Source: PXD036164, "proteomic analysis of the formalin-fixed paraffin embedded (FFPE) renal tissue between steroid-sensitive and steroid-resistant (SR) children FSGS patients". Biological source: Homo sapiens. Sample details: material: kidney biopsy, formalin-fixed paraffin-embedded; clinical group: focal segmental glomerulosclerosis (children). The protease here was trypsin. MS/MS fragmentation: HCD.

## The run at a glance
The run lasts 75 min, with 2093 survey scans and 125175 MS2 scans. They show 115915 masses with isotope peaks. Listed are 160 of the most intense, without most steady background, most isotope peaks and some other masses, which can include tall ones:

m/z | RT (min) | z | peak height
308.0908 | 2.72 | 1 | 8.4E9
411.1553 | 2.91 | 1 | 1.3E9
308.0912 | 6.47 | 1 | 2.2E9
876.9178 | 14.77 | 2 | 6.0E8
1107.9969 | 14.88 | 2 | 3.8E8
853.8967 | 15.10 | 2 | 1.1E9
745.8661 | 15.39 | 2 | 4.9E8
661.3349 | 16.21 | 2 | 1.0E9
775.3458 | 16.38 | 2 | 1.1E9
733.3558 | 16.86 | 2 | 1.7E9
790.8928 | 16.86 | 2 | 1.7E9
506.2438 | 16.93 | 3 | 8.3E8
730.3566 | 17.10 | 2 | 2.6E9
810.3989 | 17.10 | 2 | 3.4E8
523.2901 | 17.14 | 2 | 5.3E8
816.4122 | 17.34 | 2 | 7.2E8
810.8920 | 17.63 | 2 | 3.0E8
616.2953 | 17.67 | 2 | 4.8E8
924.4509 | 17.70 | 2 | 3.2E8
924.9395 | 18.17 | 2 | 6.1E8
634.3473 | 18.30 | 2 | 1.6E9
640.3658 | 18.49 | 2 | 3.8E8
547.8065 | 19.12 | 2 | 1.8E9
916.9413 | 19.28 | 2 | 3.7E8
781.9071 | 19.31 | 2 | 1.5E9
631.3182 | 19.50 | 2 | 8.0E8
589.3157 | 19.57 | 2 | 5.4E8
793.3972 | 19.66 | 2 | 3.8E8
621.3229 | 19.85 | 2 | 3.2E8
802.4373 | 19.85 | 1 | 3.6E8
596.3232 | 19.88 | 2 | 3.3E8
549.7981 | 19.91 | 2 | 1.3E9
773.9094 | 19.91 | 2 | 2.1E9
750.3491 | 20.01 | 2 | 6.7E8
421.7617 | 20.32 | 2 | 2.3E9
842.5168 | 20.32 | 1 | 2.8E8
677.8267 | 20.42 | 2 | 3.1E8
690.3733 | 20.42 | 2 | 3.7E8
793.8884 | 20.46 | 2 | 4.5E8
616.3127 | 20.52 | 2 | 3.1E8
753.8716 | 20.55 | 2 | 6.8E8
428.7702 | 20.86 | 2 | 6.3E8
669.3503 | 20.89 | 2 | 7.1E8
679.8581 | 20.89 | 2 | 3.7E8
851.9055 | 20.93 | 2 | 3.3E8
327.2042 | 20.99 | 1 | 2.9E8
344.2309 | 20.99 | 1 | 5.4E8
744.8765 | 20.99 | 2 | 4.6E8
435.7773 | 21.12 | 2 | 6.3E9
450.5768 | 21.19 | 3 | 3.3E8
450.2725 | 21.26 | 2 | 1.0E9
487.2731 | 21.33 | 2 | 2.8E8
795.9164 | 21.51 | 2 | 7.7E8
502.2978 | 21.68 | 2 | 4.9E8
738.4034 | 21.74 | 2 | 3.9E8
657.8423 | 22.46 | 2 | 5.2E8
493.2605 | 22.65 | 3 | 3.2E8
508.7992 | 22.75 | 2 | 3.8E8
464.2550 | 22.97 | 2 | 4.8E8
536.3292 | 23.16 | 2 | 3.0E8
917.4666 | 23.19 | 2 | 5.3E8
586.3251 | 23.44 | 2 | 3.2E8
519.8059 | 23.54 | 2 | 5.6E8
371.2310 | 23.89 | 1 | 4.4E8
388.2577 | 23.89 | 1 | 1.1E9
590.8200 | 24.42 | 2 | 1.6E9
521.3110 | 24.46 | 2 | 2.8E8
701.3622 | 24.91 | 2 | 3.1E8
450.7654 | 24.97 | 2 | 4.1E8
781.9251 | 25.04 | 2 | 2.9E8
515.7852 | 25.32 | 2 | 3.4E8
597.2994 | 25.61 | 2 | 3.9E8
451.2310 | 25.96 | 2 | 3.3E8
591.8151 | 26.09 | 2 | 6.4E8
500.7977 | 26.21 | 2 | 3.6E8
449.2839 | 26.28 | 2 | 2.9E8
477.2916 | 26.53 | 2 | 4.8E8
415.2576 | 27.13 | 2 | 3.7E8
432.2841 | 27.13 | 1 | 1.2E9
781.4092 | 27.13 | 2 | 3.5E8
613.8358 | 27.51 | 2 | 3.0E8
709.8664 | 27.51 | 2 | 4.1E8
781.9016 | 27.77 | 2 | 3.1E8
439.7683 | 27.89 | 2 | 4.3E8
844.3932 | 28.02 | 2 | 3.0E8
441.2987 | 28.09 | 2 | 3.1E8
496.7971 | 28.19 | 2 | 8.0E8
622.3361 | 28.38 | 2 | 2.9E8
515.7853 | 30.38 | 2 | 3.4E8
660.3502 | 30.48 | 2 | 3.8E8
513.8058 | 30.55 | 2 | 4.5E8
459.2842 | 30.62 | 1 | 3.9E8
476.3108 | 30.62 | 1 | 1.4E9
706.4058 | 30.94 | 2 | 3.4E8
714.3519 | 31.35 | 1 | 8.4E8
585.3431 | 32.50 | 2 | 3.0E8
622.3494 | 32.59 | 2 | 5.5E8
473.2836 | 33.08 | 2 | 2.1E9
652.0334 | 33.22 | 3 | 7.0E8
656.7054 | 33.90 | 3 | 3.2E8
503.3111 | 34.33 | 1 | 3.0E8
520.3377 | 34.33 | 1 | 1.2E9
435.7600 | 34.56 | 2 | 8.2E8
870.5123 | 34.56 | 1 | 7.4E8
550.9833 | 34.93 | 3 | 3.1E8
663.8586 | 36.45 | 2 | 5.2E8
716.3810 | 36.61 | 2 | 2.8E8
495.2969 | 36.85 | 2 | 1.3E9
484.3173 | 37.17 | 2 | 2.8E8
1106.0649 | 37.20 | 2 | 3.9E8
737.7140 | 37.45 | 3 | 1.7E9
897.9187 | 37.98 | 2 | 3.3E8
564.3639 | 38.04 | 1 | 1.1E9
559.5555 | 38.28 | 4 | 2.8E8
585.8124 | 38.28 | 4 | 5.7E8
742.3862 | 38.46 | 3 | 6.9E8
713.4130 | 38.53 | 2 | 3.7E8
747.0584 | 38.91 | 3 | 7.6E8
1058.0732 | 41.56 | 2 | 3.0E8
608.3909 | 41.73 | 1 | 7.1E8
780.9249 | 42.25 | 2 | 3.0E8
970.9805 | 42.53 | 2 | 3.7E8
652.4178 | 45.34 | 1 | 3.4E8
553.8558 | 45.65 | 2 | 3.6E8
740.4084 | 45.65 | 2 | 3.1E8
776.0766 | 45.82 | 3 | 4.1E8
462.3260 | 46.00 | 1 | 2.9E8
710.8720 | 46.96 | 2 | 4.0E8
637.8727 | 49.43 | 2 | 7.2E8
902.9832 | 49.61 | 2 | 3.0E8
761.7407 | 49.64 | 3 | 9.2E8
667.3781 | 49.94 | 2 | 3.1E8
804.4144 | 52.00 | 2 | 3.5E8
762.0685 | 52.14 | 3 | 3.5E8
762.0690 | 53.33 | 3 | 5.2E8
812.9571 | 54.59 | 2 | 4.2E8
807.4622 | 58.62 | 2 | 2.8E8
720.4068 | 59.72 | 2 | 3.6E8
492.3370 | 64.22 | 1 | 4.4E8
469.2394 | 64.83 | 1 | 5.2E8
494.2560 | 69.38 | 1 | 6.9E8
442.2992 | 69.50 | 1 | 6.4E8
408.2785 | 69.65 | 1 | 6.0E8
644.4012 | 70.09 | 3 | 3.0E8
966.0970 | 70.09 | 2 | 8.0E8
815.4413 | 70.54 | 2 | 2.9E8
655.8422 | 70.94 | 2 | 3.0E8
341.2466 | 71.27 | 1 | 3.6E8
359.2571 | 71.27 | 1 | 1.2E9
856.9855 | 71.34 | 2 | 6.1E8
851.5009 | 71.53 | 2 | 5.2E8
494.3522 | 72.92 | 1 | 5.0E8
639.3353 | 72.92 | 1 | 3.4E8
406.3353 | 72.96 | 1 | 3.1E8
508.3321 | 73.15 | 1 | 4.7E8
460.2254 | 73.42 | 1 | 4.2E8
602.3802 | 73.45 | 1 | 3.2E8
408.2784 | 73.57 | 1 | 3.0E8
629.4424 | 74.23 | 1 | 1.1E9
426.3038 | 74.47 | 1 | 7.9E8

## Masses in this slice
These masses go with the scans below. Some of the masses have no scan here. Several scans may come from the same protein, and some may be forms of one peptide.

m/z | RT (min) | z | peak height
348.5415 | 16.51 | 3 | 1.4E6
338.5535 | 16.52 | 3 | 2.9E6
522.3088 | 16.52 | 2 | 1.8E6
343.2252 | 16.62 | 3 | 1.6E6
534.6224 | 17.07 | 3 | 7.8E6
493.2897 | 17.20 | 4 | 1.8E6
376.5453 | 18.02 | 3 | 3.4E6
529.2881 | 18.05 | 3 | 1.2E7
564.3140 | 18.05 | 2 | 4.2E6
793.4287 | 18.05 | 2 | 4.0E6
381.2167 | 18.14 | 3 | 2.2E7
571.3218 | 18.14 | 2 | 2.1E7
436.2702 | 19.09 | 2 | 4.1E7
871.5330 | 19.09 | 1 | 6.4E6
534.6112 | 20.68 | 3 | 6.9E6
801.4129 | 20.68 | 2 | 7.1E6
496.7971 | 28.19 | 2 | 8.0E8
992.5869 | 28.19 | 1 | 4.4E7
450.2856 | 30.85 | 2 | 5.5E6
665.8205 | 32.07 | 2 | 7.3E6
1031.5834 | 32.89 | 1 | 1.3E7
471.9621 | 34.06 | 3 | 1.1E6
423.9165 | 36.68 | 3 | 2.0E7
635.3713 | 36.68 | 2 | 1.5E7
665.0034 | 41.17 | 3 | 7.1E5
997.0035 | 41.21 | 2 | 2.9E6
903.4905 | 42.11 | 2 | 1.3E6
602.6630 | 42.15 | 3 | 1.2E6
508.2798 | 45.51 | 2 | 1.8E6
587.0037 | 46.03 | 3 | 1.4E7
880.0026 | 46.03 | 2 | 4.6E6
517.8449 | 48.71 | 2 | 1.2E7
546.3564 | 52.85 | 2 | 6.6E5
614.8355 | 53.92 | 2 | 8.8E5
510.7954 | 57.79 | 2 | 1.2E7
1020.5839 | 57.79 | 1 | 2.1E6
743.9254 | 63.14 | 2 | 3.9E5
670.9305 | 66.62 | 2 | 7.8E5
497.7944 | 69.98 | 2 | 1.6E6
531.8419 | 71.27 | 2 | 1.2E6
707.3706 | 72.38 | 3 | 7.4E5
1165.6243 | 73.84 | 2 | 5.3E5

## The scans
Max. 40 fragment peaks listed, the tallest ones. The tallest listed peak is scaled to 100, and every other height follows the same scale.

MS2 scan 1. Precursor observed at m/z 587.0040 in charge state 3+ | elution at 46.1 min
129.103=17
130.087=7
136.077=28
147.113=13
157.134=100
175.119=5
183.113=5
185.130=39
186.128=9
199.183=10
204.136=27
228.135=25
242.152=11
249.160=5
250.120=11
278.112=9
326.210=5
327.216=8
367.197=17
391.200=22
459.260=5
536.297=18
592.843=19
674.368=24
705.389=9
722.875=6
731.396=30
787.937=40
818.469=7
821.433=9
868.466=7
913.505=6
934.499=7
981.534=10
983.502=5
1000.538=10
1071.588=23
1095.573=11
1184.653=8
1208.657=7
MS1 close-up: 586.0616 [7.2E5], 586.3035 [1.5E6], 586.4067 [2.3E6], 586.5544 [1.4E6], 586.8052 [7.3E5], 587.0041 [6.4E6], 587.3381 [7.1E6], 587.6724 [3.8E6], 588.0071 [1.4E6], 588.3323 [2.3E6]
Marked peaks: y1-H2O 129.103, y1-NH3 130.087, Y immonium 136.077, y1 147.113, a2 157.134, b2 185.130, y2 204.136, LN internal 228.135, NY-CO internal 250.120, NY internal 278.112, y3 367.197, LNY internal 391.200, y9^2+ 536.297, y10^2+ 592.843, y11^2+ 674.368, y12-NH3^2+ 722.875, y12^2+ 731.396, y13^2+ 787.937, y7 913.505, y8-NH3 983.502, y8 1000.538, y9 1071.588, y10 1184.653
Sequence: AILNYIASK[Dimethyl]YNLYGK [85%]

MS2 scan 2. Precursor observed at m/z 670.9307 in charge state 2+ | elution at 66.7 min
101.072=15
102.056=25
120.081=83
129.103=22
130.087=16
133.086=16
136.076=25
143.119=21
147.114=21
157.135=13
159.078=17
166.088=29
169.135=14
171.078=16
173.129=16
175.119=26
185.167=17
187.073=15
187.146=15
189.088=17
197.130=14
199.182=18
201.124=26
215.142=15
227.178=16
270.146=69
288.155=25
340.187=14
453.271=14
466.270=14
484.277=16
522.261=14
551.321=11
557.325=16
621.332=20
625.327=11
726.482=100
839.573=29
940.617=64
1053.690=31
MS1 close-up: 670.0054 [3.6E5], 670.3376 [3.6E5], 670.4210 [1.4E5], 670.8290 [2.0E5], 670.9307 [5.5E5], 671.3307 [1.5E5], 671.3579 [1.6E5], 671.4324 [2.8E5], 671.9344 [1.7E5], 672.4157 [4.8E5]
Marked peaks: y1-H2O 129.103, y1-NH3 130.087, y1 147.114, b2-H2O 171.078, TV-CO internal 173.129, LT-CO internal 187.146, b2 189.088, LT-H2O internal 197.130, II-CO internal 199.182, TV internal 201.124, LT internal 215.142, II internal 227.178, b3-H2O 270.146, b3 288.155, b5-H2O 484.277, y6 726.482, y7 839.573, y8 940.617, y9 1053.690
Sequence: STVLTIPE[Methyl]IIIK [85%]

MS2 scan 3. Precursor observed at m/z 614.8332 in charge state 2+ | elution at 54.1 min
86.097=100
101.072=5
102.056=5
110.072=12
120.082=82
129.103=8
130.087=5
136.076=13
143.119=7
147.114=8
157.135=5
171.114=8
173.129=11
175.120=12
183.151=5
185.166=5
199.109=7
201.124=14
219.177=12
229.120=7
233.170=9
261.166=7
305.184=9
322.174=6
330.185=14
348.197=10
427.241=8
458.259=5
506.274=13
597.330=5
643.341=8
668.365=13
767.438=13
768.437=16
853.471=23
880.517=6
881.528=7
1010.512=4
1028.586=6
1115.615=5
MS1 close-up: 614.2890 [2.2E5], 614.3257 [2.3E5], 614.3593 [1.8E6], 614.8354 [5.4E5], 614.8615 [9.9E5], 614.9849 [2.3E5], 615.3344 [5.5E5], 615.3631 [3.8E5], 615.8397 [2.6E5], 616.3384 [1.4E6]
Marked peaks: L/I immonium 86.097, H immonium 110.072, F immonium 120.082, y1 175.120, a2 201.124, b2 229.120, y5^2+ 322.174, a3 348.197, y7^2+ 427.241, y4 506.274, y5 643.341, y7 853.471
Sequence: [Formyl]-SIFPIHPSFR [75%]

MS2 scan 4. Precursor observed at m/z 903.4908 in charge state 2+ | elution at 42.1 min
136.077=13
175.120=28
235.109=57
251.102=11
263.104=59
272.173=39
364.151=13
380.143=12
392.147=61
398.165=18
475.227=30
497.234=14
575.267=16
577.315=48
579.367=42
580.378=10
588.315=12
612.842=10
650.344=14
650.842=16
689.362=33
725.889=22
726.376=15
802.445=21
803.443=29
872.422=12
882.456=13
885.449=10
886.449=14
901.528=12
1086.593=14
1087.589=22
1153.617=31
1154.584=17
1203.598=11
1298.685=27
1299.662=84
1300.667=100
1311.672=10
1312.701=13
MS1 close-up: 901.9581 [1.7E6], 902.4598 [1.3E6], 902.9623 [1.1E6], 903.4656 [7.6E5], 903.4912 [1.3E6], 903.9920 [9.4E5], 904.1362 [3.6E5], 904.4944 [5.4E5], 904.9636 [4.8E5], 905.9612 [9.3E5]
Marked peaks: y1 175.120, y2 272.173, PGLC[Trioxidation]R internal 575.267, y10^2+ 577.315, y5 579.367, y11^2+ 612.842, y13^2+ 725.889, y7 886.449, y10 1153.617
Sequence: LLEPEAPGLC[Trioxidation]RPPLPR [35%]

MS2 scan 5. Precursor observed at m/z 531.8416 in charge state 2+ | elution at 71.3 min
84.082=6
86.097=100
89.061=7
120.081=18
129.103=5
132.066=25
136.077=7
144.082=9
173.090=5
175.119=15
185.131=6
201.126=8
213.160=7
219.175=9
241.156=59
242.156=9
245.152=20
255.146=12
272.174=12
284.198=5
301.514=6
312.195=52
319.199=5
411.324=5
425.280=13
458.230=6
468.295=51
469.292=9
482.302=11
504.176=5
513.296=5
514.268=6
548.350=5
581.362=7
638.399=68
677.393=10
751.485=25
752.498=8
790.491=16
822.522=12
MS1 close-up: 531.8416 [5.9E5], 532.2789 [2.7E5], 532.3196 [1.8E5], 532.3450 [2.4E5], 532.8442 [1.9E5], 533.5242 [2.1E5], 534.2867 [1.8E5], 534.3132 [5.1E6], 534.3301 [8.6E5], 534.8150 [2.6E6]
Marked peaks: L/I immonium 86.097, y1 175.119, IA internal 185.131, a2 213.160, b2 241.156, y2-NH3 255.146, y2 272.174, a3 284.198, b3 312.195, b4 425.280, y4 468.295, b5 482.302, y6 638.399, y7 751.485, y8 822.522
Sequence: [Formyl]-VIALGLPVPR [90%]

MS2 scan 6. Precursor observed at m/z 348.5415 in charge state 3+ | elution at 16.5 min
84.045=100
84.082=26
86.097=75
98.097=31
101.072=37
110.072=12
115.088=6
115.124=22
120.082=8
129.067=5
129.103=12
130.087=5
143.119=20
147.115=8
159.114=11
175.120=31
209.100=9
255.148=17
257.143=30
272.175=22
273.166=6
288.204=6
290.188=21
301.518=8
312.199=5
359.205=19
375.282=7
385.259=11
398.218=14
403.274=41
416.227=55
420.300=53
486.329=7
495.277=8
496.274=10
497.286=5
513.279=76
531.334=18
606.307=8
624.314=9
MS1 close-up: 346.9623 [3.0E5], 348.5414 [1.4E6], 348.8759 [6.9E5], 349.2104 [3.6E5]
Marked peaks: Q-NH3 immonium 84.045, L/I immonium 86.097, Q immonium 101.072, a1 115.124, F immonium 120.082, y1 175.120, y2-NH3 255.148, y5^2+ 257.143, y2 272.175, b2 290.188, y3 359.205, a3 375.282, b3-H2O 385.259, y4-H2O 398.218, b3 403.274, y4 416.227, y5 513.279, b4 531.334, y6-NH3 624.314
Sequence: K[Methyl]FLQPGSPR [90%]

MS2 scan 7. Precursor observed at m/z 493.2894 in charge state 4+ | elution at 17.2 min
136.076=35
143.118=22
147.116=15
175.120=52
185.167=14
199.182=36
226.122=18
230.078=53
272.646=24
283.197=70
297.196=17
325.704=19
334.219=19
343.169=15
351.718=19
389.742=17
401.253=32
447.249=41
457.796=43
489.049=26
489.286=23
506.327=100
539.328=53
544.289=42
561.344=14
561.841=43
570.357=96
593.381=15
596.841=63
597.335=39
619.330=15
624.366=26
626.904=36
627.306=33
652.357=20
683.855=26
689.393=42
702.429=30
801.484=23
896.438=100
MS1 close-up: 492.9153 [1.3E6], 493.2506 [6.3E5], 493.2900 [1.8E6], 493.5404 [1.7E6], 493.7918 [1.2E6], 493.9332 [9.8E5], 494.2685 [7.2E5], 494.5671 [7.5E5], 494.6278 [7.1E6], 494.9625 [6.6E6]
Marked peaks: Y immonium 136.076, y1 175.120, a2 185.167, b5^2+ 297.196, b6^2+ 325.704, y6^2+ 351.718, y7^2+ 401.253, b8^2+ 447.249, y8^2+ 457.796, y9^2+ 539.328, b5 593.381, y10^2+ 596.841, y16^3+ 624.366, y11-NH3^2+ 652.357, y6 702.429
Sequence: VLK[Dimethyl]SHGQDYLVGNK[Dimethyl]LSR [85%]

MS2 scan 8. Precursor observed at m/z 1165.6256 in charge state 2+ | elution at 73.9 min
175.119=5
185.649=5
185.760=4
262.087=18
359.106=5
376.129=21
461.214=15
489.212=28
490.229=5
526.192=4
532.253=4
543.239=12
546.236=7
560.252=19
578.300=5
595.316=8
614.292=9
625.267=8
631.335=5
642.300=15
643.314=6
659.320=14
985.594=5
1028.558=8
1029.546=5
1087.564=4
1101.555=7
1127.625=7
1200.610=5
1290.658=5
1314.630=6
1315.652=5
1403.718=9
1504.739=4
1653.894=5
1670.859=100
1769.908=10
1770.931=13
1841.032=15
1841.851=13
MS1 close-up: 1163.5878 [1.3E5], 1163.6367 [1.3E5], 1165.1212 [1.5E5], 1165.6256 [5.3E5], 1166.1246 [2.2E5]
Marked peaks: b2 262.087, b3-NH3 359.106, b3 376.129, b4 489.212, a5 532.253, b5 560.252, b6-CH4SO 595.316, b6-NH3 642.300, b6 659.320, y9 1028.558, y11 1290.658, y12 1403.718, y15-NH3 1653.894, y17 1841.032
Sequence: M[Oxidation]NNIAVPAVIFDSVEELNPLK with an M+1 precursor [90%]

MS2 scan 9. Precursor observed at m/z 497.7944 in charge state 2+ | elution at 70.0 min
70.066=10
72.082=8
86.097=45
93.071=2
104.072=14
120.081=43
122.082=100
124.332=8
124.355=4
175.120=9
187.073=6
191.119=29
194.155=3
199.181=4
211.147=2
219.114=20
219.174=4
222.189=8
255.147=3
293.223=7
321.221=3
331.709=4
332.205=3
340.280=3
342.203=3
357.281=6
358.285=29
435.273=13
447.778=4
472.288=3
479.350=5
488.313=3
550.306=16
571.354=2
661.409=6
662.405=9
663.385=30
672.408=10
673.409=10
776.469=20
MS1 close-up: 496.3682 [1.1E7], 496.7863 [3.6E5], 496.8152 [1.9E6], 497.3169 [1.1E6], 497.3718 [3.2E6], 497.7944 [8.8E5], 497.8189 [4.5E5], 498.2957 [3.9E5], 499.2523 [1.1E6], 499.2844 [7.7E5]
Marked peaks: L/I immonium 86.097, F immonium 120.081, y1 175.120, a2 191.119, b2 219.114, ILD internal 342.203, y3 435.273, y4 550.306, y5 663.385, y6 776.469
Sequence: AFILDLFR [99%]

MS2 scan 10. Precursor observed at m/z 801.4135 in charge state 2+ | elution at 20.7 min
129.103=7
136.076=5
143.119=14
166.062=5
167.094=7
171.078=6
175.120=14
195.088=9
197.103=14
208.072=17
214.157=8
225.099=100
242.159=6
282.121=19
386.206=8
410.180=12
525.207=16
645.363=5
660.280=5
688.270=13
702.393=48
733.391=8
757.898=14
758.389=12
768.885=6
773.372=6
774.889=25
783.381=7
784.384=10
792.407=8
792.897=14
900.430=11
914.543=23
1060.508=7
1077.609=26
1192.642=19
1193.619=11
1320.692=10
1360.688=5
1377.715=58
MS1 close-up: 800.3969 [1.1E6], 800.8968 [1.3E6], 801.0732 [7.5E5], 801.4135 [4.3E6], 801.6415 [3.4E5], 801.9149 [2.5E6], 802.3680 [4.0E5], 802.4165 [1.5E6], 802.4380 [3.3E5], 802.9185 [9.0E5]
Marked peaks: Y immonium 136.076, HG-CO internal 167.094, y1 175.120, HG internal 195.088, a2 197.103, b2 225.099, b3 282.121, b4 410.180, b5 525.207, y5 645.363, a6 660.280, b6 688.270, y6 702.393, y13^2+ 757.898, parent-H2O^2+ 792.407, parent-NH3^2+ 792.897, b8 900.430, y8 914.543, y9 1077.609, y10 1192.642, y11 1320.692, y12-NH3 1360.688, y12 1377.715
Sequence: SHGQDYLVGNK[Formyl]LSR [85%]

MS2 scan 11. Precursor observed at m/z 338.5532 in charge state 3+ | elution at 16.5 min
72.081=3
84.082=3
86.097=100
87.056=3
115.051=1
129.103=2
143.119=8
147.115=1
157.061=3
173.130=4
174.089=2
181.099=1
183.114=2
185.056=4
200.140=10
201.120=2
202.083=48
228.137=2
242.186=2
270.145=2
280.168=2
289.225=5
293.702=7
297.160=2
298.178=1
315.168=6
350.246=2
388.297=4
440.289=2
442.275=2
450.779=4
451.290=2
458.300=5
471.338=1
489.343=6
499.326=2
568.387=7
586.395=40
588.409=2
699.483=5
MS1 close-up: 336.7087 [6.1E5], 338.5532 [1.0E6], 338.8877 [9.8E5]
Marked peaks: V immonium 72.081, K-NH3 immonium 84.082, L/I immonium 86.097, N immonium 87.056, y1-H2O 129.103, y1 147.115, a2 173.130, SN-CO internal 174.089, b2-H2O 183.114, NL-CO internal 200.140, b2 201.120, SN internal 202.083, NL internal 228.137, VK[Methyl] internal 242.186, PTV-H2O internal 280.168, y2 289.225, y5^2+ 293.702, b3-H2O 297.160, PTV internal 298.178, b3 315.168, y6^2+ 350.246, y3 388.297, PTVK[Methyl] internal 440.289, y8-NH3^2+ 442.275, y8^2+ 450.779, y4-H2O 471.338, y4 489.343, y5-H2O 568.387, y5 586.395, y6 699.483
Sequence: ISNLPTVK[Methyl]K [90%]

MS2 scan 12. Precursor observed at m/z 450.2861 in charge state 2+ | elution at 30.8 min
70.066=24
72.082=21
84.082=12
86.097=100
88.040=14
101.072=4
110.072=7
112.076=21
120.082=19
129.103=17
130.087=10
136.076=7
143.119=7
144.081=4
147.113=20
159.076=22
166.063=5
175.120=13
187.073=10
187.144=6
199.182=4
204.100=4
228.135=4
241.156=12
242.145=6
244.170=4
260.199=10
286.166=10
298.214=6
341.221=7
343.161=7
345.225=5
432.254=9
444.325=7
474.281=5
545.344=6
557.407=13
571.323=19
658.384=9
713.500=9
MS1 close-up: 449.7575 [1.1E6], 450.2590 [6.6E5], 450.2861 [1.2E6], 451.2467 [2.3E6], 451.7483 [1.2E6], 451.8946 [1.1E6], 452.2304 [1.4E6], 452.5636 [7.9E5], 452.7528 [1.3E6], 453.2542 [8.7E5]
Marked peaks: K-NH3 immonium 84.082, L/I immonium 86.097, a1 88.040, y1-H2O 129.103, y1-NH3 130.087, y1 147.113, a2 159.076, b2 187.073, AK[Formyl] internal 228.135, y2 260.199, LAL internal 298.214, AK[Formyl]L internal 341.221, b3 343.161, y4 444.325, y5 557.407, y6 713.500
Sequence: DAK[Formyl]LALIK [45%] or DAK[Formyl]IALIK [45%]

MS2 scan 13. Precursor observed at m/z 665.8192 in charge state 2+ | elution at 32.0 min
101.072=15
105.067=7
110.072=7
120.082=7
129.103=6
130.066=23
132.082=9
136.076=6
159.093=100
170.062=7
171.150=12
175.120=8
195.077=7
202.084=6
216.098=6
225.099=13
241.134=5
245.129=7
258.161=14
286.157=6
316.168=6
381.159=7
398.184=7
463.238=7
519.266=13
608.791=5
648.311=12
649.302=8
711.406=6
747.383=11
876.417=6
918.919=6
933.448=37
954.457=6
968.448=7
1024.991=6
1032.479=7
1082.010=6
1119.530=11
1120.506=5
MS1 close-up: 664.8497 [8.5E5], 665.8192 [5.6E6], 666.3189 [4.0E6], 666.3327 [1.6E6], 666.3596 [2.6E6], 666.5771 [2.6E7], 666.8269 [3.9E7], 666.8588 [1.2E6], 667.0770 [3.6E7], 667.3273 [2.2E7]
Marked peaks: W immonium 159.093, y1 175.120, b2-NH3 195.077, b3-NH3 381.159, b3 398.184, y4 519.266, y10^2+ 608.791, y5 648.311, y6 747.383, y7 876.417, y8 933.448, y9 1119.530
Sequence: NPWGEVEWTGR [99%]

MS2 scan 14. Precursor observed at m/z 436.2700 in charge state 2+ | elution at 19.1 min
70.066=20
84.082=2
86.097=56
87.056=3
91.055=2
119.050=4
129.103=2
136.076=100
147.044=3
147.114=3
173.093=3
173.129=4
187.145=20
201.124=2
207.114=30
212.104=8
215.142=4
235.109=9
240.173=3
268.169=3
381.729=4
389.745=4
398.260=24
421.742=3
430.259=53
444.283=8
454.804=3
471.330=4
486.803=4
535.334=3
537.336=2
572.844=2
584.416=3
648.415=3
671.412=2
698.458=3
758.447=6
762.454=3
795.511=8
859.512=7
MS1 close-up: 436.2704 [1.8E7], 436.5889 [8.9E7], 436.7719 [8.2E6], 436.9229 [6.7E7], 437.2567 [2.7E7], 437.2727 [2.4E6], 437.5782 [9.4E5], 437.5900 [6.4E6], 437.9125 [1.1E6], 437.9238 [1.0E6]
Compared with scan 11, this peptide measures about 142.11 Da lighter. The peaks in common include scan 11's b2 and y1. Moved by the same mass: that scan's y5 to 444.283 (y4 here).
Marked peaks: P immonium 70.066, K-NH3 immonium 84.082, L/I immonium 86.097, N immonium 87.056, y1-H2O 129.103, y1 147.114, a2 173.129, b2 201.124, y4 444.283, y6 671.412, y7 758.447
Sequence: ISNLPTVK [98%]

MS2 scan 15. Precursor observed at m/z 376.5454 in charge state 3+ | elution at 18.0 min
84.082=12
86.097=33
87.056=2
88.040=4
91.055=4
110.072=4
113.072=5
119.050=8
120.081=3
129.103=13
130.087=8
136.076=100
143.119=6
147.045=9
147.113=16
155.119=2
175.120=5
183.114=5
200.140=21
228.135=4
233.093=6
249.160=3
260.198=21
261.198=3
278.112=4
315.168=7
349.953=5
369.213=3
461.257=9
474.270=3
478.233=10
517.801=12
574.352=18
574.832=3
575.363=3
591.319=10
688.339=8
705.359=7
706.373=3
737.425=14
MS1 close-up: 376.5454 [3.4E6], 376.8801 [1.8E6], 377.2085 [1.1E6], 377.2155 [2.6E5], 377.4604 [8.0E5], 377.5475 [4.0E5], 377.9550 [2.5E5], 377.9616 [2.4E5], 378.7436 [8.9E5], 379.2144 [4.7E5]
Marked peaks: K-NH3 immonium 84.082, L/I immonium 86.097, N immonium 87.056, D immonium 88.040, y1-H2O 129.103, y1-NH3 130.087, Y immonium 136.076, y1 147.113, GK[Methyl] internal 200.140, NL internal 228.135, y2 260.198, b2 278.112, GK[Methyl]D internal 315.168, y6^2+ 369.213, y8-NH3^2+ 474.270, YGK[Methyl]D internal 478.233, y5 574.352, y6 737.425
Sequence: YNLYGK[Methyl]DIK [70%] or YNLYGKD[Methyl]IK [20%]

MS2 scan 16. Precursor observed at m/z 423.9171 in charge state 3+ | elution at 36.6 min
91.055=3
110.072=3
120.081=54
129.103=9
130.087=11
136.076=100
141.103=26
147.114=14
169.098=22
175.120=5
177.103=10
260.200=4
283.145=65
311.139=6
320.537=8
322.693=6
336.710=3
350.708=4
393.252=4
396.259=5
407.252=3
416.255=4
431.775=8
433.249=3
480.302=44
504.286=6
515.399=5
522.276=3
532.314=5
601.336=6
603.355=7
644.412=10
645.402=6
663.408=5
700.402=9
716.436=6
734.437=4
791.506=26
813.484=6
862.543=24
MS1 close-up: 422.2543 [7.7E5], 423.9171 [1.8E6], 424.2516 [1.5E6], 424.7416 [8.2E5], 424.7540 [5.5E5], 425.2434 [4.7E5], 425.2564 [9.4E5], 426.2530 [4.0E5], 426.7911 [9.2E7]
Marked peaks: F immonium 120.081, y1-H2O 129.103, y1-NH3 130.087, Y immonium 136.076, PA-CO internal 141.103, y1 147.114, PA internal 169.098, y2 260.200, a2 283.145, b2 311.139, y8^3+ 320.537, y6^2+ 396.259, y7^2+ 431.775, FEK[Dimethyl] internal 433.249, y8^2+ 480.302, AFEK[Dimethyl] internal 504.286, y4 515.399, FEK[Dimethyl]V internal 532.314, PAFEK[Dimethyl] internal 601.336, PAFEK[Dimethyl]V internal 700.402, y6 791.506, y7 862.543
Sequence: YFPAFEK[Dimethyl]VLK [85%]

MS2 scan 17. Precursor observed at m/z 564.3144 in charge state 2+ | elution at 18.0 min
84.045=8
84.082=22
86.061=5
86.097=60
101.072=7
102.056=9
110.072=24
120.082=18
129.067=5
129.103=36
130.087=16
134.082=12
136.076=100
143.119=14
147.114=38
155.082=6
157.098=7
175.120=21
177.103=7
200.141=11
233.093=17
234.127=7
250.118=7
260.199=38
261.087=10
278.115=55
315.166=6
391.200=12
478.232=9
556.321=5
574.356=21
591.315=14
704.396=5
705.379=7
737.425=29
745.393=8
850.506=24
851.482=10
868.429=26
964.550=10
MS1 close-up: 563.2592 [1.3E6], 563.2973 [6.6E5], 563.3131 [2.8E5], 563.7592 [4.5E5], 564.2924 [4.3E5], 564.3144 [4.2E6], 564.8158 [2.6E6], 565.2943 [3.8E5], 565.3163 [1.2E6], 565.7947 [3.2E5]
Marked peaks: K-NH3 immonium 84.082, L/I immonium 86.097, y1-H2O 129.103, y1-NH3 130.087, Y immonium 136.076, y1 147.114, GK[Methyl] internal 200.141, a2 250.118, y2 260.199, b2-NH3 261.087, b2 278.115, GK[Methyl]D internal 315.166, b3 391.200, YGK[Methyl]D internal 478.232, y5 574.356, y6 737.425, y7 850.506, b7 868.429, y8 964.550
Sequence: YNLYGK[Methyl]DIK [65%] or YNLYGKD[Methyl]IK [20%]

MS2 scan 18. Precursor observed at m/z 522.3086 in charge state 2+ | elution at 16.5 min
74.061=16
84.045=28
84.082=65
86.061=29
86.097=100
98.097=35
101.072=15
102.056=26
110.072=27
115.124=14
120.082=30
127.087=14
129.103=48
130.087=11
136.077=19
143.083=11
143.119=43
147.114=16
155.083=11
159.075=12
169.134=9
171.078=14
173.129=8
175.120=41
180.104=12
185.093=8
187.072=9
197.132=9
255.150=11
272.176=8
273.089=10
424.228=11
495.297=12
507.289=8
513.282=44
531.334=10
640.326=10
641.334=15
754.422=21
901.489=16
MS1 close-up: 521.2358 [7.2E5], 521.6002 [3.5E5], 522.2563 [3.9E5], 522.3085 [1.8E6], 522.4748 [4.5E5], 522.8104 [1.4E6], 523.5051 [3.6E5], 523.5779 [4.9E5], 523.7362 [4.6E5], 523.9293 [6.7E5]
The same neutral mass as scan 6, at another charge and at about the same time. Recurring here: scan 6's b4, y1, y2 and y5.
Marked peaks: Q-NH3 immonium 84.045, L/I immonium 86.097, Q immonium 101.072, a1 115.124, F immonium 120.082, y1 175.120, y2-NH3 255.150, y2 272.176, y5 513.282, b4 531.334, y6 641.334, y7 754.422, y8 901.489
Sequence: K[Methyl]FLQPGSPR [90%]

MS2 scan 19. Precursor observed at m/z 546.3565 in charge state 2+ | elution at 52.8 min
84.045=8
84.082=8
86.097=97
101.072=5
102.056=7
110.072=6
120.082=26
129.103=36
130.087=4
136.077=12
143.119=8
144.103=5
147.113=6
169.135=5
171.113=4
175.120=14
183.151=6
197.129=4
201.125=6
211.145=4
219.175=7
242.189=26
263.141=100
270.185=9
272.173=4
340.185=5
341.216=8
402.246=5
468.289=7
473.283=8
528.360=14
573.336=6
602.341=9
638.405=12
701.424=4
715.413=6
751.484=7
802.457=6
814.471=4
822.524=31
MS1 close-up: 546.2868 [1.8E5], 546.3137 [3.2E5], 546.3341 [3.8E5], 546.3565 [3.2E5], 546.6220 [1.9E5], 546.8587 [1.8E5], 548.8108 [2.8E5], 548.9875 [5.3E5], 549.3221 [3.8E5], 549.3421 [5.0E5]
Relative to scan 5, this peptide measures about 29.03 Da heavier. Shared peaks include that scan's y1, y2, y4, y6, y7 and y8. Moved by the same mass: scan 5's b2 to 270.185, b3 to 341.216.
Marked peaks: L/I immonium 86.097, a1 129.103, LG-CO internal 143.119, PV-CO internal 169.135, LG internal 171.113, y1 175.120, LP-CO internal 183.151, PV internal 197.129, LP internal 211.145, a2 242.189, b2 270.185, y2 272.173, b3 341.216, y4 468.289, y6 638.405, y7 751.484, y8 822.524
Sequence: [Carbamidomethyl]-VIALGLPVPR [70%]

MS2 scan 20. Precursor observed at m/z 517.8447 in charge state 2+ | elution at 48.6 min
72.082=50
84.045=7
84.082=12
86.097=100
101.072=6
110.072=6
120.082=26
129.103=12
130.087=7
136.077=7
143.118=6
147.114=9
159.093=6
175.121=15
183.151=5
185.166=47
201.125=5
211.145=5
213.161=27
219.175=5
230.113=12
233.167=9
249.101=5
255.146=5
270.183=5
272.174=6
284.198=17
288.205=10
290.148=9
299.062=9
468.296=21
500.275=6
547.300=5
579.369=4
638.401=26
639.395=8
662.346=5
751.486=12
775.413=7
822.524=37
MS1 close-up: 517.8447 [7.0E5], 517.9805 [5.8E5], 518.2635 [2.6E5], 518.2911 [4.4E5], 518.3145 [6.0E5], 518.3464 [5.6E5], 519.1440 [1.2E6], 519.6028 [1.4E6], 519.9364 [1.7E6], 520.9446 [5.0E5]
Against scan 5, this peptide measures about 27.99 Da lighter. Shared peaks include scan 5's y1, y2, y4, y6, y7 and y8. Moved by the same mass: scan 5's b2 to 213.161, b3 to 284.198.
Marked peaks: V immonium 72.082, L/I immonium 86.097, y1 175.121, LP-CO internal 183.151, a2 185.166, LP internal 211.145, b2 213.161, y2-NH3 255.146, y2 272.174, b3 284.198, y4 468.296, y6 638.401, y7 751.486, y8 822.524
Sequence: VIALGLPVPR [99%]

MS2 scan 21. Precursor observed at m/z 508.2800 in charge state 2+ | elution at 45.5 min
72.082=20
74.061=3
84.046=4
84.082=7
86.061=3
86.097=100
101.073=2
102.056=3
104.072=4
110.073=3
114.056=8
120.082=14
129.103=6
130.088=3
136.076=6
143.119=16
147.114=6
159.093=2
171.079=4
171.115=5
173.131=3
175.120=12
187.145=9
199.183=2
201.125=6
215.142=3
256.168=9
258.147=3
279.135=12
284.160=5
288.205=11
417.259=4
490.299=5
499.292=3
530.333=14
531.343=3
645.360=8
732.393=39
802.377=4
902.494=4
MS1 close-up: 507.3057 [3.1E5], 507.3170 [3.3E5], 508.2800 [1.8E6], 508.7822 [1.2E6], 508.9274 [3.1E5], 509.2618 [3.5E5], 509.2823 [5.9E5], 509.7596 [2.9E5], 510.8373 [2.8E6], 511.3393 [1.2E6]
Marked peaks: E-H2O immonium 84.046, a1 86.061, L/I immonium 86.097, E immonium 102.056, b1 114.056, GL-CO internal 143.119, b2 171.079, GL internal 171.115, LS-CO internal 173.131, y1 175.120, LS internal 201.125, a3 256.168, GLS internal 258.147, b3 284.160, y2 288.205, y4 530.333, y5 645.360, y6 732.393, y8 902.494
Sequence: [Acetyl]-AGLSDLELR [99%]

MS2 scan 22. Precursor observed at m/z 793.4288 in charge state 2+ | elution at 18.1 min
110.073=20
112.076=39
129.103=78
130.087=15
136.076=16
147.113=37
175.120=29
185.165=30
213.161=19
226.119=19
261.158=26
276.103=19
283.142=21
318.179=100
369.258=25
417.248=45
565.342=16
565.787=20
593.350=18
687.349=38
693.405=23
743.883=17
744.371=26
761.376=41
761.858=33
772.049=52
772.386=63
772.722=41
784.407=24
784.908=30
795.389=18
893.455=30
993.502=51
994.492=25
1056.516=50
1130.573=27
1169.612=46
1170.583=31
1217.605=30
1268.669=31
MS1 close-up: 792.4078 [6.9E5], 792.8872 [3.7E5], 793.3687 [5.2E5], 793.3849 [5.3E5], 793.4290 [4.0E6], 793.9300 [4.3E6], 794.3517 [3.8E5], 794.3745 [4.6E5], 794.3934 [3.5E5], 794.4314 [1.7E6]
Marked peaks: H immonium 110.073, y1-H2O 129.103, y1-NH3 130.087, Y immonium 136.076, y1 147.113, a2 185.165, b2 213.161, y2 261.158, y3 318.179, b3 369.258, y4 417.248, y10^2+ 565.787, b5 593.350, y12^2+ 687.349, y6 693.405, y13^2+ 743.883, parent-H2O^2+ 784.407, parent-NH3^2+ 784.908, b8 893.455, y9 993.502, b9 1056.516, y10 1130.573, b10 1169.612, y11 1217.605, b11 1268.669
Sequence: VLK[Formyl]SHGQDYLVGNK [90%]

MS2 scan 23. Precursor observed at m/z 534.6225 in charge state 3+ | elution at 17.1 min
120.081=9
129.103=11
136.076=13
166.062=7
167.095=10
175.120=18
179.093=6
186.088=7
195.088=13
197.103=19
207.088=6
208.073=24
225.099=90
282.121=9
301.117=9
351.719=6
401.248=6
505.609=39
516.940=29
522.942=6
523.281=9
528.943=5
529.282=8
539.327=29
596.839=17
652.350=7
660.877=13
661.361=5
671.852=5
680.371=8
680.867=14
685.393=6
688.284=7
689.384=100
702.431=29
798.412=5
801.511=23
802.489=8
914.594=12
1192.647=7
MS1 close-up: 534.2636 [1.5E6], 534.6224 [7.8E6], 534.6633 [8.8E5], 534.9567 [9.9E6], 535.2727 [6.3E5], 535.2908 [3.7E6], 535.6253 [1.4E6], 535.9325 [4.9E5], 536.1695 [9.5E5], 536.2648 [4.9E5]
Against scan 7, this peptide measures about 368.28 Da lighter. Shared peaks include scan 7's y1, y6, y6^2+, y7^2+, y9^2+ and y10^2+. Shifted by that mass: that scan's b5 to 225.099 (b2 here).
Marked peaks: Y immonium 136.076, HG-CO internal 167.095, y1 175.120, GQ internal 186.088, HG internal 195.088, a2 197.103, b2-H2O 207.088, b2 225.099, b3 282.121, GQD internal 301.117, y6^2+ 351.719, y7^2+ 401.248, y13^3+ 505.609, parent-NH3^3+ 528.943, parent-NH3^3+ 13C 529.282, y9^2+ 539.327, y10^2+ 596.839, y11-NH3^2+ 652.350, y11^2+ 660.877, y12-H2O^2+ 680.371, y12-NH3^2+ 680.867, y6-NH3 685.393, b6 688.284, y12^2+ 689.384, y6 702.431, y7 801.511, y8 914.594
Sequence: SHGQDYLVGNK[Dimethyl]LSR [85%]

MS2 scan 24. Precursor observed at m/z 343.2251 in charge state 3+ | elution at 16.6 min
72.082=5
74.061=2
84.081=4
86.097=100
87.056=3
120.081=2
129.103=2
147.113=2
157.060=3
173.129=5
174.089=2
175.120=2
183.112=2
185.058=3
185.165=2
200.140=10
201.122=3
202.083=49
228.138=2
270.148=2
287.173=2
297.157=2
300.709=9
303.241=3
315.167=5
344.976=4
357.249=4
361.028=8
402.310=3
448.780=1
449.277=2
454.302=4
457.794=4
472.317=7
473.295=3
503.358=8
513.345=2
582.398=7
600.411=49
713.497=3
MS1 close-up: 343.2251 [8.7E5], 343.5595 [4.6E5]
Relative to scan 11, this peptide measures about 14.02 Da heavier. The peaks in common include that scan's b2, b3 and y1. Shifted by that mass, divided by the ion's charge: scan 11's y2 to 303.241, y3 to 402.310, y4 to 503.358, y5 to 600.411, y5^2+ to 300.709.
Marked peaks: V immonium 72.082, y1^2+ 74.061, K-NH3 immonium 84.081, L/I immonium 86.097, N immonium 87.056, y1-H2O 129.103, y1 147.113, a2 173.129, SN-CO internal 174.089, b2-H2O 183.112, b2 201.122, SN internal 202.083, a3 287.173, b3-H2O 297.157, y5^2+ 300.709, y2 303.241, b3 315.167, y6^2+ 357.249, y3 402.310, y8-H2O^2+ 448.780, y8-NH3^2+ 449.277, PTVK[Dimethyl] internal 454.302, y8^2+ 457.794, y4 503.358, y5-H2O 582.398, y5 600.411, y6 713.497
Sequence: ISNLPTVK[Dimethyl]K [90%]

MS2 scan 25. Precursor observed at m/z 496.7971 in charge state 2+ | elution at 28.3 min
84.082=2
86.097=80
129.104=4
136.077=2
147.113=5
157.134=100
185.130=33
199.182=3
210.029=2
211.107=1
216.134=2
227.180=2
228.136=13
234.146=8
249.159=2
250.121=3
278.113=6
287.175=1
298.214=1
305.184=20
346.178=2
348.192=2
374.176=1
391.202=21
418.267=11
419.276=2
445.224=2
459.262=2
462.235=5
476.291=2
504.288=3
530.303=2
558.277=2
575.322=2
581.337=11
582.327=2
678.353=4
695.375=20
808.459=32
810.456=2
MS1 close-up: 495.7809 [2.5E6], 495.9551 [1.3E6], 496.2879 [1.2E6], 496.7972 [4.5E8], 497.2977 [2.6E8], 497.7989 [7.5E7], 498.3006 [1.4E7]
Against scan 1, this peptide measures about 766.41 Da lighter. Shared peaks include that scan's b2 and y1. Shifted by that mass, divided by the ion's charge: that scan's y9 to 305.184 (y3 here), y12^2+ to 348.192 (y6^2+ here).
Marked peaks: K-NH3 immonium 84.082, L/I immonium 86.097, y1-H2O 129.104, Y immonium 136.077, y1 147.113, a2 157.134, b2 185.130, y2-H2O 216.134, LN internal 228.136, y2 234.146, NY-CO internal 250.121, NY internal 278.113, y3-H2O 287.175, b3 298.214, y3 305.184, y6^2+ 348.192, LNY internal 391.202, y4 418.267, NYIA internal 462.235, ILNY internal 504.288, b5 575.322, y5 581.337, y6-NH3 678.353, y6 695.375, y7 808.459
Sequence: AILNYIASK [99%]

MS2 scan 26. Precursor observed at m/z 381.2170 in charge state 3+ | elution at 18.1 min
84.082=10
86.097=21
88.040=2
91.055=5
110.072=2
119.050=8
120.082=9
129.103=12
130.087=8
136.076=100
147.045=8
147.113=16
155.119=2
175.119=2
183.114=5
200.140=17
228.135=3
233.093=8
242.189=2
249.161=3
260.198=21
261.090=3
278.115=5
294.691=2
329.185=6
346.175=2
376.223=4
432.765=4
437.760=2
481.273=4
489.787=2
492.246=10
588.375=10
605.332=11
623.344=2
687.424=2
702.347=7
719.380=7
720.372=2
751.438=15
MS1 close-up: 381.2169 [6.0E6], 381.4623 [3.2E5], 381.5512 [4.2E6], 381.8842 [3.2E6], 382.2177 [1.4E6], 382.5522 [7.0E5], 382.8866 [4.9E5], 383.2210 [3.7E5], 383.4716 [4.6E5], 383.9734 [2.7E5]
Marked peaks: K-NH3 immonium 84.082, L/I immonium 86.097, D immonium 88.040, y1-H2O 129.103, y1-NH3 130.087, Y immonium 136.076, y1 147.113, NL-CO internal 200.140, NL internal 228.135, y2-H2O 242.189, y2 260.198, b2-NH3 261.090, b2 278.115, y5^2+ 294.691, GK[Dimethyl]D internal 329.185, y6^2+ 376.223, y7^2+ 432.765, y8-NH3^2+ 481.273, y8^2+ 489.787, YGK[Dimethyl]D internal 492.246, y5 588.375, y6 751.438
Sequence: YNLYGK[Dimethyl]DIK [85%]

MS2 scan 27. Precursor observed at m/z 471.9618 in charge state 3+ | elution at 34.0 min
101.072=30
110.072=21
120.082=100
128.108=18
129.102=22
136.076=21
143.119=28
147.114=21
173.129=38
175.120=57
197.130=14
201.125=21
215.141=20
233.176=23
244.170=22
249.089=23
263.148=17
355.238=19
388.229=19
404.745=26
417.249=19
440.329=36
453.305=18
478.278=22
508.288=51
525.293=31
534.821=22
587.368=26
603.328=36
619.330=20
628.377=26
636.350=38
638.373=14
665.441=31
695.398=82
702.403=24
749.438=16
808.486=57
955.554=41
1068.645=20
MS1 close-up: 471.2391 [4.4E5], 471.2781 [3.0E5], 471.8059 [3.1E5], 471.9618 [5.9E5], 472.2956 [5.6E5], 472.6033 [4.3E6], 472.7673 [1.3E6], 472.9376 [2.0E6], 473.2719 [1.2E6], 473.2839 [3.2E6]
Marked peaks: Q immonium 101.072, Y immonium 136.076, y1 175.120, b4 440.329, y4 508.288, y5-NH3 619.330, y5 636.350, b6 665.441, y6 749.438
Sequence: IK[Methyl]AIPQLQGYLR [35%]

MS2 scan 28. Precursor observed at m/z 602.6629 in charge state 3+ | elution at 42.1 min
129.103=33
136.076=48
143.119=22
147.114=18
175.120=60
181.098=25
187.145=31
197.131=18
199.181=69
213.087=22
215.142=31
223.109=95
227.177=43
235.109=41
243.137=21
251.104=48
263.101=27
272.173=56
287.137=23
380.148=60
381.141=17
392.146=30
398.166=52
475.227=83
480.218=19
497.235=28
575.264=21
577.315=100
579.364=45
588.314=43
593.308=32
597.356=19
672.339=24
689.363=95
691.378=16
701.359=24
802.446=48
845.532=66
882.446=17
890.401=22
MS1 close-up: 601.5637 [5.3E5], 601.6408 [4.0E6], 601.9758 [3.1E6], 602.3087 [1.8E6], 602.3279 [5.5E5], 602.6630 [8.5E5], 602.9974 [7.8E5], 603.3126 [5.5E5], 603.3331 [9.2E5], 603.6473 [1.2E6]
Marked peaks: y1 175.120, a2 199.181, b2 227.177, y2 272.173, PGLC[Trioxidation]R internal 575.264, y10^2+ 577.315, y5 579.364
Sequence: LLEPEAPGLC[Trioxidation]RPPLPR [35%]

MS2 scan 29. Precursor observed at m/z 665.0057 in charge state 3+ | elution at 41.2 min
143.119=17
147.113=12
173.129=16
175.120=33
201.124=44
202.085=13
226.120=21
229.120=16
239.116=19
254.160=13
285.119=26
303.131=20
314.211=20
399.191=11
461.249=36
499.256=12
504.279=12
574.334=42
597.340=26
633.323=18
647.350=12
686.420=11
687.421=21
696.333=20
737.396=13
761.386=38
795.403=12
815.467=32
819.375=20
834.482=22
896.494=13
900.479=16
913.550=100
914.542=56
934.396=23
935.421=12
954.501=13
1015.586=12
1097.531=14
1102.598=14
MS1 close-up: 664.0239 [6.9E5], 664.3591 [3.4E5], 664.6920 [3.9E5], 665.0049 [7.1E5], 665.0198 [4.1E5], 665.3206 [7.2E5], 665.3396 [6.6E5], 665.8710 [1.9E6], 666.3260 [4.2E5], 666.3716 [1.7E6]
Marked peaks: y1 175.120, b2 254.160, y5 461.249, y6 574.334, b5 597.340, y7 687.421, b7 819.375, y8 834.482, b8 934.396
Sequence: RPTEIC[Trioxidation]ADPQFIIGGATR [85%]

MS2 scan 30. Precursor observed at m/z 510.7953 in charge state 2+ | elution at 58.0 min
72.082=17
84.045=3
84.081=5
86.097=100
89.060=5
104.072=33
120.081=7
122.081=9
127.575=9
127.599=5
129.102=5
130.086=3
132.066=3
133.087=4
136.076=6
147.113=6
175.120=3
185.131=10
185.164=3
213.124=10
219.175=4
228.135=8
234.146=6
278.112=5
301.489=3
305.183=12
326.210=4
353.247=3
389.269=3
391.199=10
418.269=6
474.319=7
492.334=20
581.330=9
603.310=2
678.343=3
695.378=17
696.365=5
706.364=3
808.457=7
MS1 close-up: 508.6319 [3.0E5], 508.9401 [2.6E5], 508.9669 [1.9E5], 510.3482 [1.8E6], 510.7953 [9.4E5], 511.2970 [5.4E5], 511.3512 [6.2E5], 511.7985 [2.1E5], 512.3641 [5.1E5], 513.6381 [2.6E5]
Relative to scan 25, this peptide measures about 28.00 Da heavier. Recurring here: that scan's y1, y2, y3, y4, y5, y6 and y7. Shifted by that mass: that scan's b2 to 213.124, b3 to 326.210, b5 to 603.310.
Marked peaks: K-NH3 immonium 84.081, L/I immonium 86.097, y1-H2O 129.102, y1-NH3 130.086, Y immonium 136.076, y1 147.113, a2 185.131, b2 213.124, LN internal 228.135, y2 234.146, NY internal 278.112, y3 305.183, b3 326.210, LNY internal 391.199, y4 418.269, y5 581.330, b5 603.310, y6-NH3 678.343, y6 695.378, y7 808.457
Sequence: [Formyl]-AILNYIASK [85%]

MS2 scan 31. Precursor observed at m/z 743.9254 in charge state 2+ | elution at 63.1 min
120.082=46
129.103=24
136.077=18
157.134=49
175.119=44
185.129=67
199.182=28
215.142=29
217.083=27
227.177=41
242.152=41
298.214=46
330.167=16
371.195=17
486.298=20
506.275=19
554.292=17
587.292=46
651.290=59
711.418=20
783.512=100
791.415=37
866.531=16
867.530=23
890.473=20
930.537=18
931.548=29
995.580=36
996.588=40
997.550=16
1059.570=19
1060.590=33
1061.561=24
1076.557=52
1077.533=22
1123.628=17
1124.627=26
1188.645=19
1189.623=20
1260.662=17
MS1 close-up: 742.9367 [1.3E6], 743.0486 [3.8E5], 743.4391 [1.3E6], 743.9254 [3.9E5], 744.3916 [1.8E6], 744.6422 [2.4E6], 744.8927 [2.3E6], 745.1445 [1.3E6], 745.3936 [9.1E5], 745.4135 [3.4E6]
Marked peaks: F immonium 120.082, y1 175.119, a2 199.182, b2 227.177, AIG internal 242.152, b3 298.214, AIGE internal 371.195, y4 506.275, y7 791.415, b9 866.531, y8 890.473, y10 1076.557, y11 1189.623, y12 1260.662
Sequence: LLAIGEVGLDFSPR [99%]

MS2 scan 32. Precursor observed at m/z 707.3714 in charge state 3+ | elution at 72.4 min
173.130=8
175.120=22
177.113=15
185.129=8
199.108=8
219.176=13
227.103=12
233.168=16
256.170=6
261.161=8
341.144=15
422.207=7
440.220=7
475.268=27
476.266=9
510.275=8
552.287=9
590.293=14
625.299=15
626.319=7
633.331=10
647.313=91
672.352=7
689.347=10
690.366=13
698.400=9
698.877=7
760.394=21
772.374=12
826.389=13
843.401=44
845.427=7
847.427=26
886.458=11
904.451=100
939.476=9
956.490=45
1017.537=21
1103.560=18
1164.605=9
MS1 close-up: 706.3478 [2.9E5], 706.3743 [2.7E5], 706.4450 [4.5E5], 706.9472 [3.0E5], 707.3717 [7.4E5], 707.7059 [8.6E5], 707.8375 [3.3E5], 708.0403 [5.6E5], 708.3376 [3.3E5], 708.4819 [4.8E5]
Marked peaks: y1 175.120, AI internal 185.129, IF-CO internal 233.168, IF internal 261.161, b3 341.144, b4-H2O 422.207, b4 440.220, y4 475.268, y5 590.293, b6 625.299, y6 647.313, y7 760.394, b7 772.374, b8-NH3 826.389, b8 843.401, y8 847.427, y9-H2O 886.458, y9 904.451, b9-NH3 939.476, b9 956.490, y10 1017.537, b10 1103.560, y11 1164.605
Sequence: DPQVNAFAIFIGSLGDQATR [98%]

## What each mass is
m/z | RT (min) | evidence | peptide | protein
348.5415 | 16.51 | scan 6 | K[Methyl]FLQPGSPR | GSTA1 (or a close relative)
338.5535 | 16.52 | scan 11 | ISNLPTVK[Methyl]K | GSTA1 (or a close relative)
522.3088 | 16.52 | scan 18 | K[Methyl]FLQPGSPR | GSTA1 (or a close relative)
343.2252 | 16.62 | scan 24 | ISNLPTVK[Dimethyl]K | GSTA1 (or a close relative)
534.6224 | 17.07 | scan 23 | SHGQDYLVGNK[Dimethyl]LSR | GSTA1 (or a close relative)
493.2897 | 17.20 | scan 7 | VLK[Dimethyl]SHGQDYLVGNK[Dimethyl]LSR | GSTA1 (or a close relative)
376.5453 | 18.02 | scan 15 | YNLYGK[Methyl]DIK (site uncertain) | GSTA1 (or a close relative)
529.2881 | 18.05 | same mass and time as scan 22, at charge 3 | VLK[Formyl]SHGQDYLVGNK | GSTA1 (or a close relative)
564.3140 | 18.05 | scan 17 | YNLYGK[Methyl]DIK (site uncertain) | GSTA1 (or a close relative)
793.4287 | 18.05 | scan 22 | VLK[Formyl]SHGQDYLVGNK | GSTA1 (or a close relative)
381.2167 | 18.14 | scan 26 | YNLYGK[Dimethyl]DIK | GSTA1 (or a close relative)
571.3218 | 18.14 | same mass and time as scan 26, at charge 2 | YNLYGK[Dimethyl]DIK | GSTA1 (or a close relative)
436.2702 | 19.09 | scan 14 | ISNLPTVK | GSTA1 (or a close relative)
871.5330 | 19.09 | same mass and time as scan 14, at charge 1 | ISNLPTVK | GSTA1 (or a close relative)
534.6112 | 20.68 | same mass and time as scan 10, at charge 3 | SHGQDYLVGNK[Formyl]LSR | GSTA1 (or a close relative)
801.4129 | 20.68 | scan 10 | SHGQDYLVGNK[Formyl]LSR | GSTA1 (or a close relative)
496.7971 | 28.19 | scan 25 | AILNYIASK | GSTA1 (or a close relative)
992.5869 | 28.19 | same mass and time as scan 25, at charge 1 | AILNYIASK | GSTA1 (or a close relative)
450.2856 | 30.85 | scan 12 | DAK[Formyl]LALIK (I or L uncertain) | GSTA1 (or a close relative)
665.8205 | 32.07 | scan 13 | NPWGEVEWTGR | CAPN2
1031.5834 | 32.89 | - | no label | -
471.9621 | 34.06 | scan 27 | IK[Methyl]AIPQLQGYLR (only a guess) | RPL6, if the peptide is right
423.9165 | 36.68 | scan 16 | YFPAFEK[Dimethyl]VLK | GSTA1 (or a close relative)
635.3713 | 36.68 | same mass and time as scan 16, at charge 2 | YFPAFEK[Dimethyl]VLK | GSTA1 (or a close relative)
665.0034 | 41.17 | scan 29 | RPTEIC[Trioxidation]ADPQFIIGGATR | CAPN2
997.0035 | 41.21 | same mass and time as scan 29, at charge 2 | RPTEIC[Trioxidation]ADPQFIIGGATR | CAPN2
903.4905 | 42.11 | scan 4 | LLEPEAPGLC[Trioxidation]RPPLPR (only a guess) | AFDN, if the peptide is right
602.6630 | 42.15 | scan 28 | LLEPEAPGLC[Trioxidation]RPPLPR (only a guess) | AFDN, if the peptide is right
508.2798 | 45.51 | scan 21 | [Acetyl]-AGLSDLELR | LEMD2
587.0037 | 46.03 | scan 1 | AILNYIASK[Dimethyl]YNLYGK | GSTA1 (or a close relative)
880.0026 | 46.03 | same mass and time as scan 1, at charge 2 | AILNYIASK[Dimethyl]YNLYGK | GSTA1 (or a close relative)
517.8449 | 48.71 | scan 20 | VIALGLPVPR | VWA8
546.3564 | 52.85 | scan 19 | [Carbamidomethyl]-VIALGLPVPR (uncertain) | VWA8, if the peptide is right
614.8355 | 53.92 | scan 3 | [Formyl]-SIFPIHPSFR (uncertain) | VWA8, if the peptide is right
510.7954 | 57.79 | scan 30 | [Formyl]-AILNYIASK | GSTA1 (or a close relative)
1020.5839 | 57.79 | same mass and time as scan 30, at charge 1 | [Formyl]-AILNYIASK | GSTA1 (or a close relative)
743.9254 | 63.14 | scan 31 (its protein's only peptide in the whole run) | LLAIGEVGLDFSPR | TATDN3 (rests on one peptide)
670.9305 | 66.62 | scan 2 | STVLTIPE[Methyl]IIIK | F13A1
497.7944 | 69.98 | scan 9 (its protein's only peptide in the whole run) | AFILDLFR | SLC22A4 (rests on one peptide)
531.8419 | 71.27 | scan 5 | [Formyl]-VIALGLPVPR | VWA8
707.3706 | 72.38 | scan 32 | DPQVNAFAIFIGSLGDQATR | VWA8
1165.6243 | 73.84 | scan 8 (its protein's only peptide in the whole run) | M[Oxidation]NNIAVPAVIFDSVEELNPLK with an M+1 precursor | SLC22A4 (rests on one peptide)

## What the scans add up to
- Scans 1, 6, 7, 10, 11, 12, 14, 15, 16, 17, 18, 22, 23, 24, 25, 26 and 30: 11 peptides of Glutathione S-transferase A1 (GSTA1, P08263). These scans cover residues 70-87, 118-125, 132-155 and 188-204 of its 222 residues. Each could also come from a close relative.
- Scans 5, 20 and 32: 2 peptides of von Willebrand factor A domain-containing protein 8 (VWA8, A3KMH1). These scans cover residues 238-247 and 1851-1870 of its 1905 residues. Scans 3 and 19 may belong here too.
- Scans 8 and 9: 2 peptides of Solute carrier family 22 member 4 (SLC22A4, Q9H015). These scans cover residues 303-323 and 327-334 of its 551 residues.
- Scans 13 and 29: 2 peptides of Calpain-2 catalytic subunit (CAPN2, P17655). These scans cover residues 77-94 and 286-296 of its 700 residues.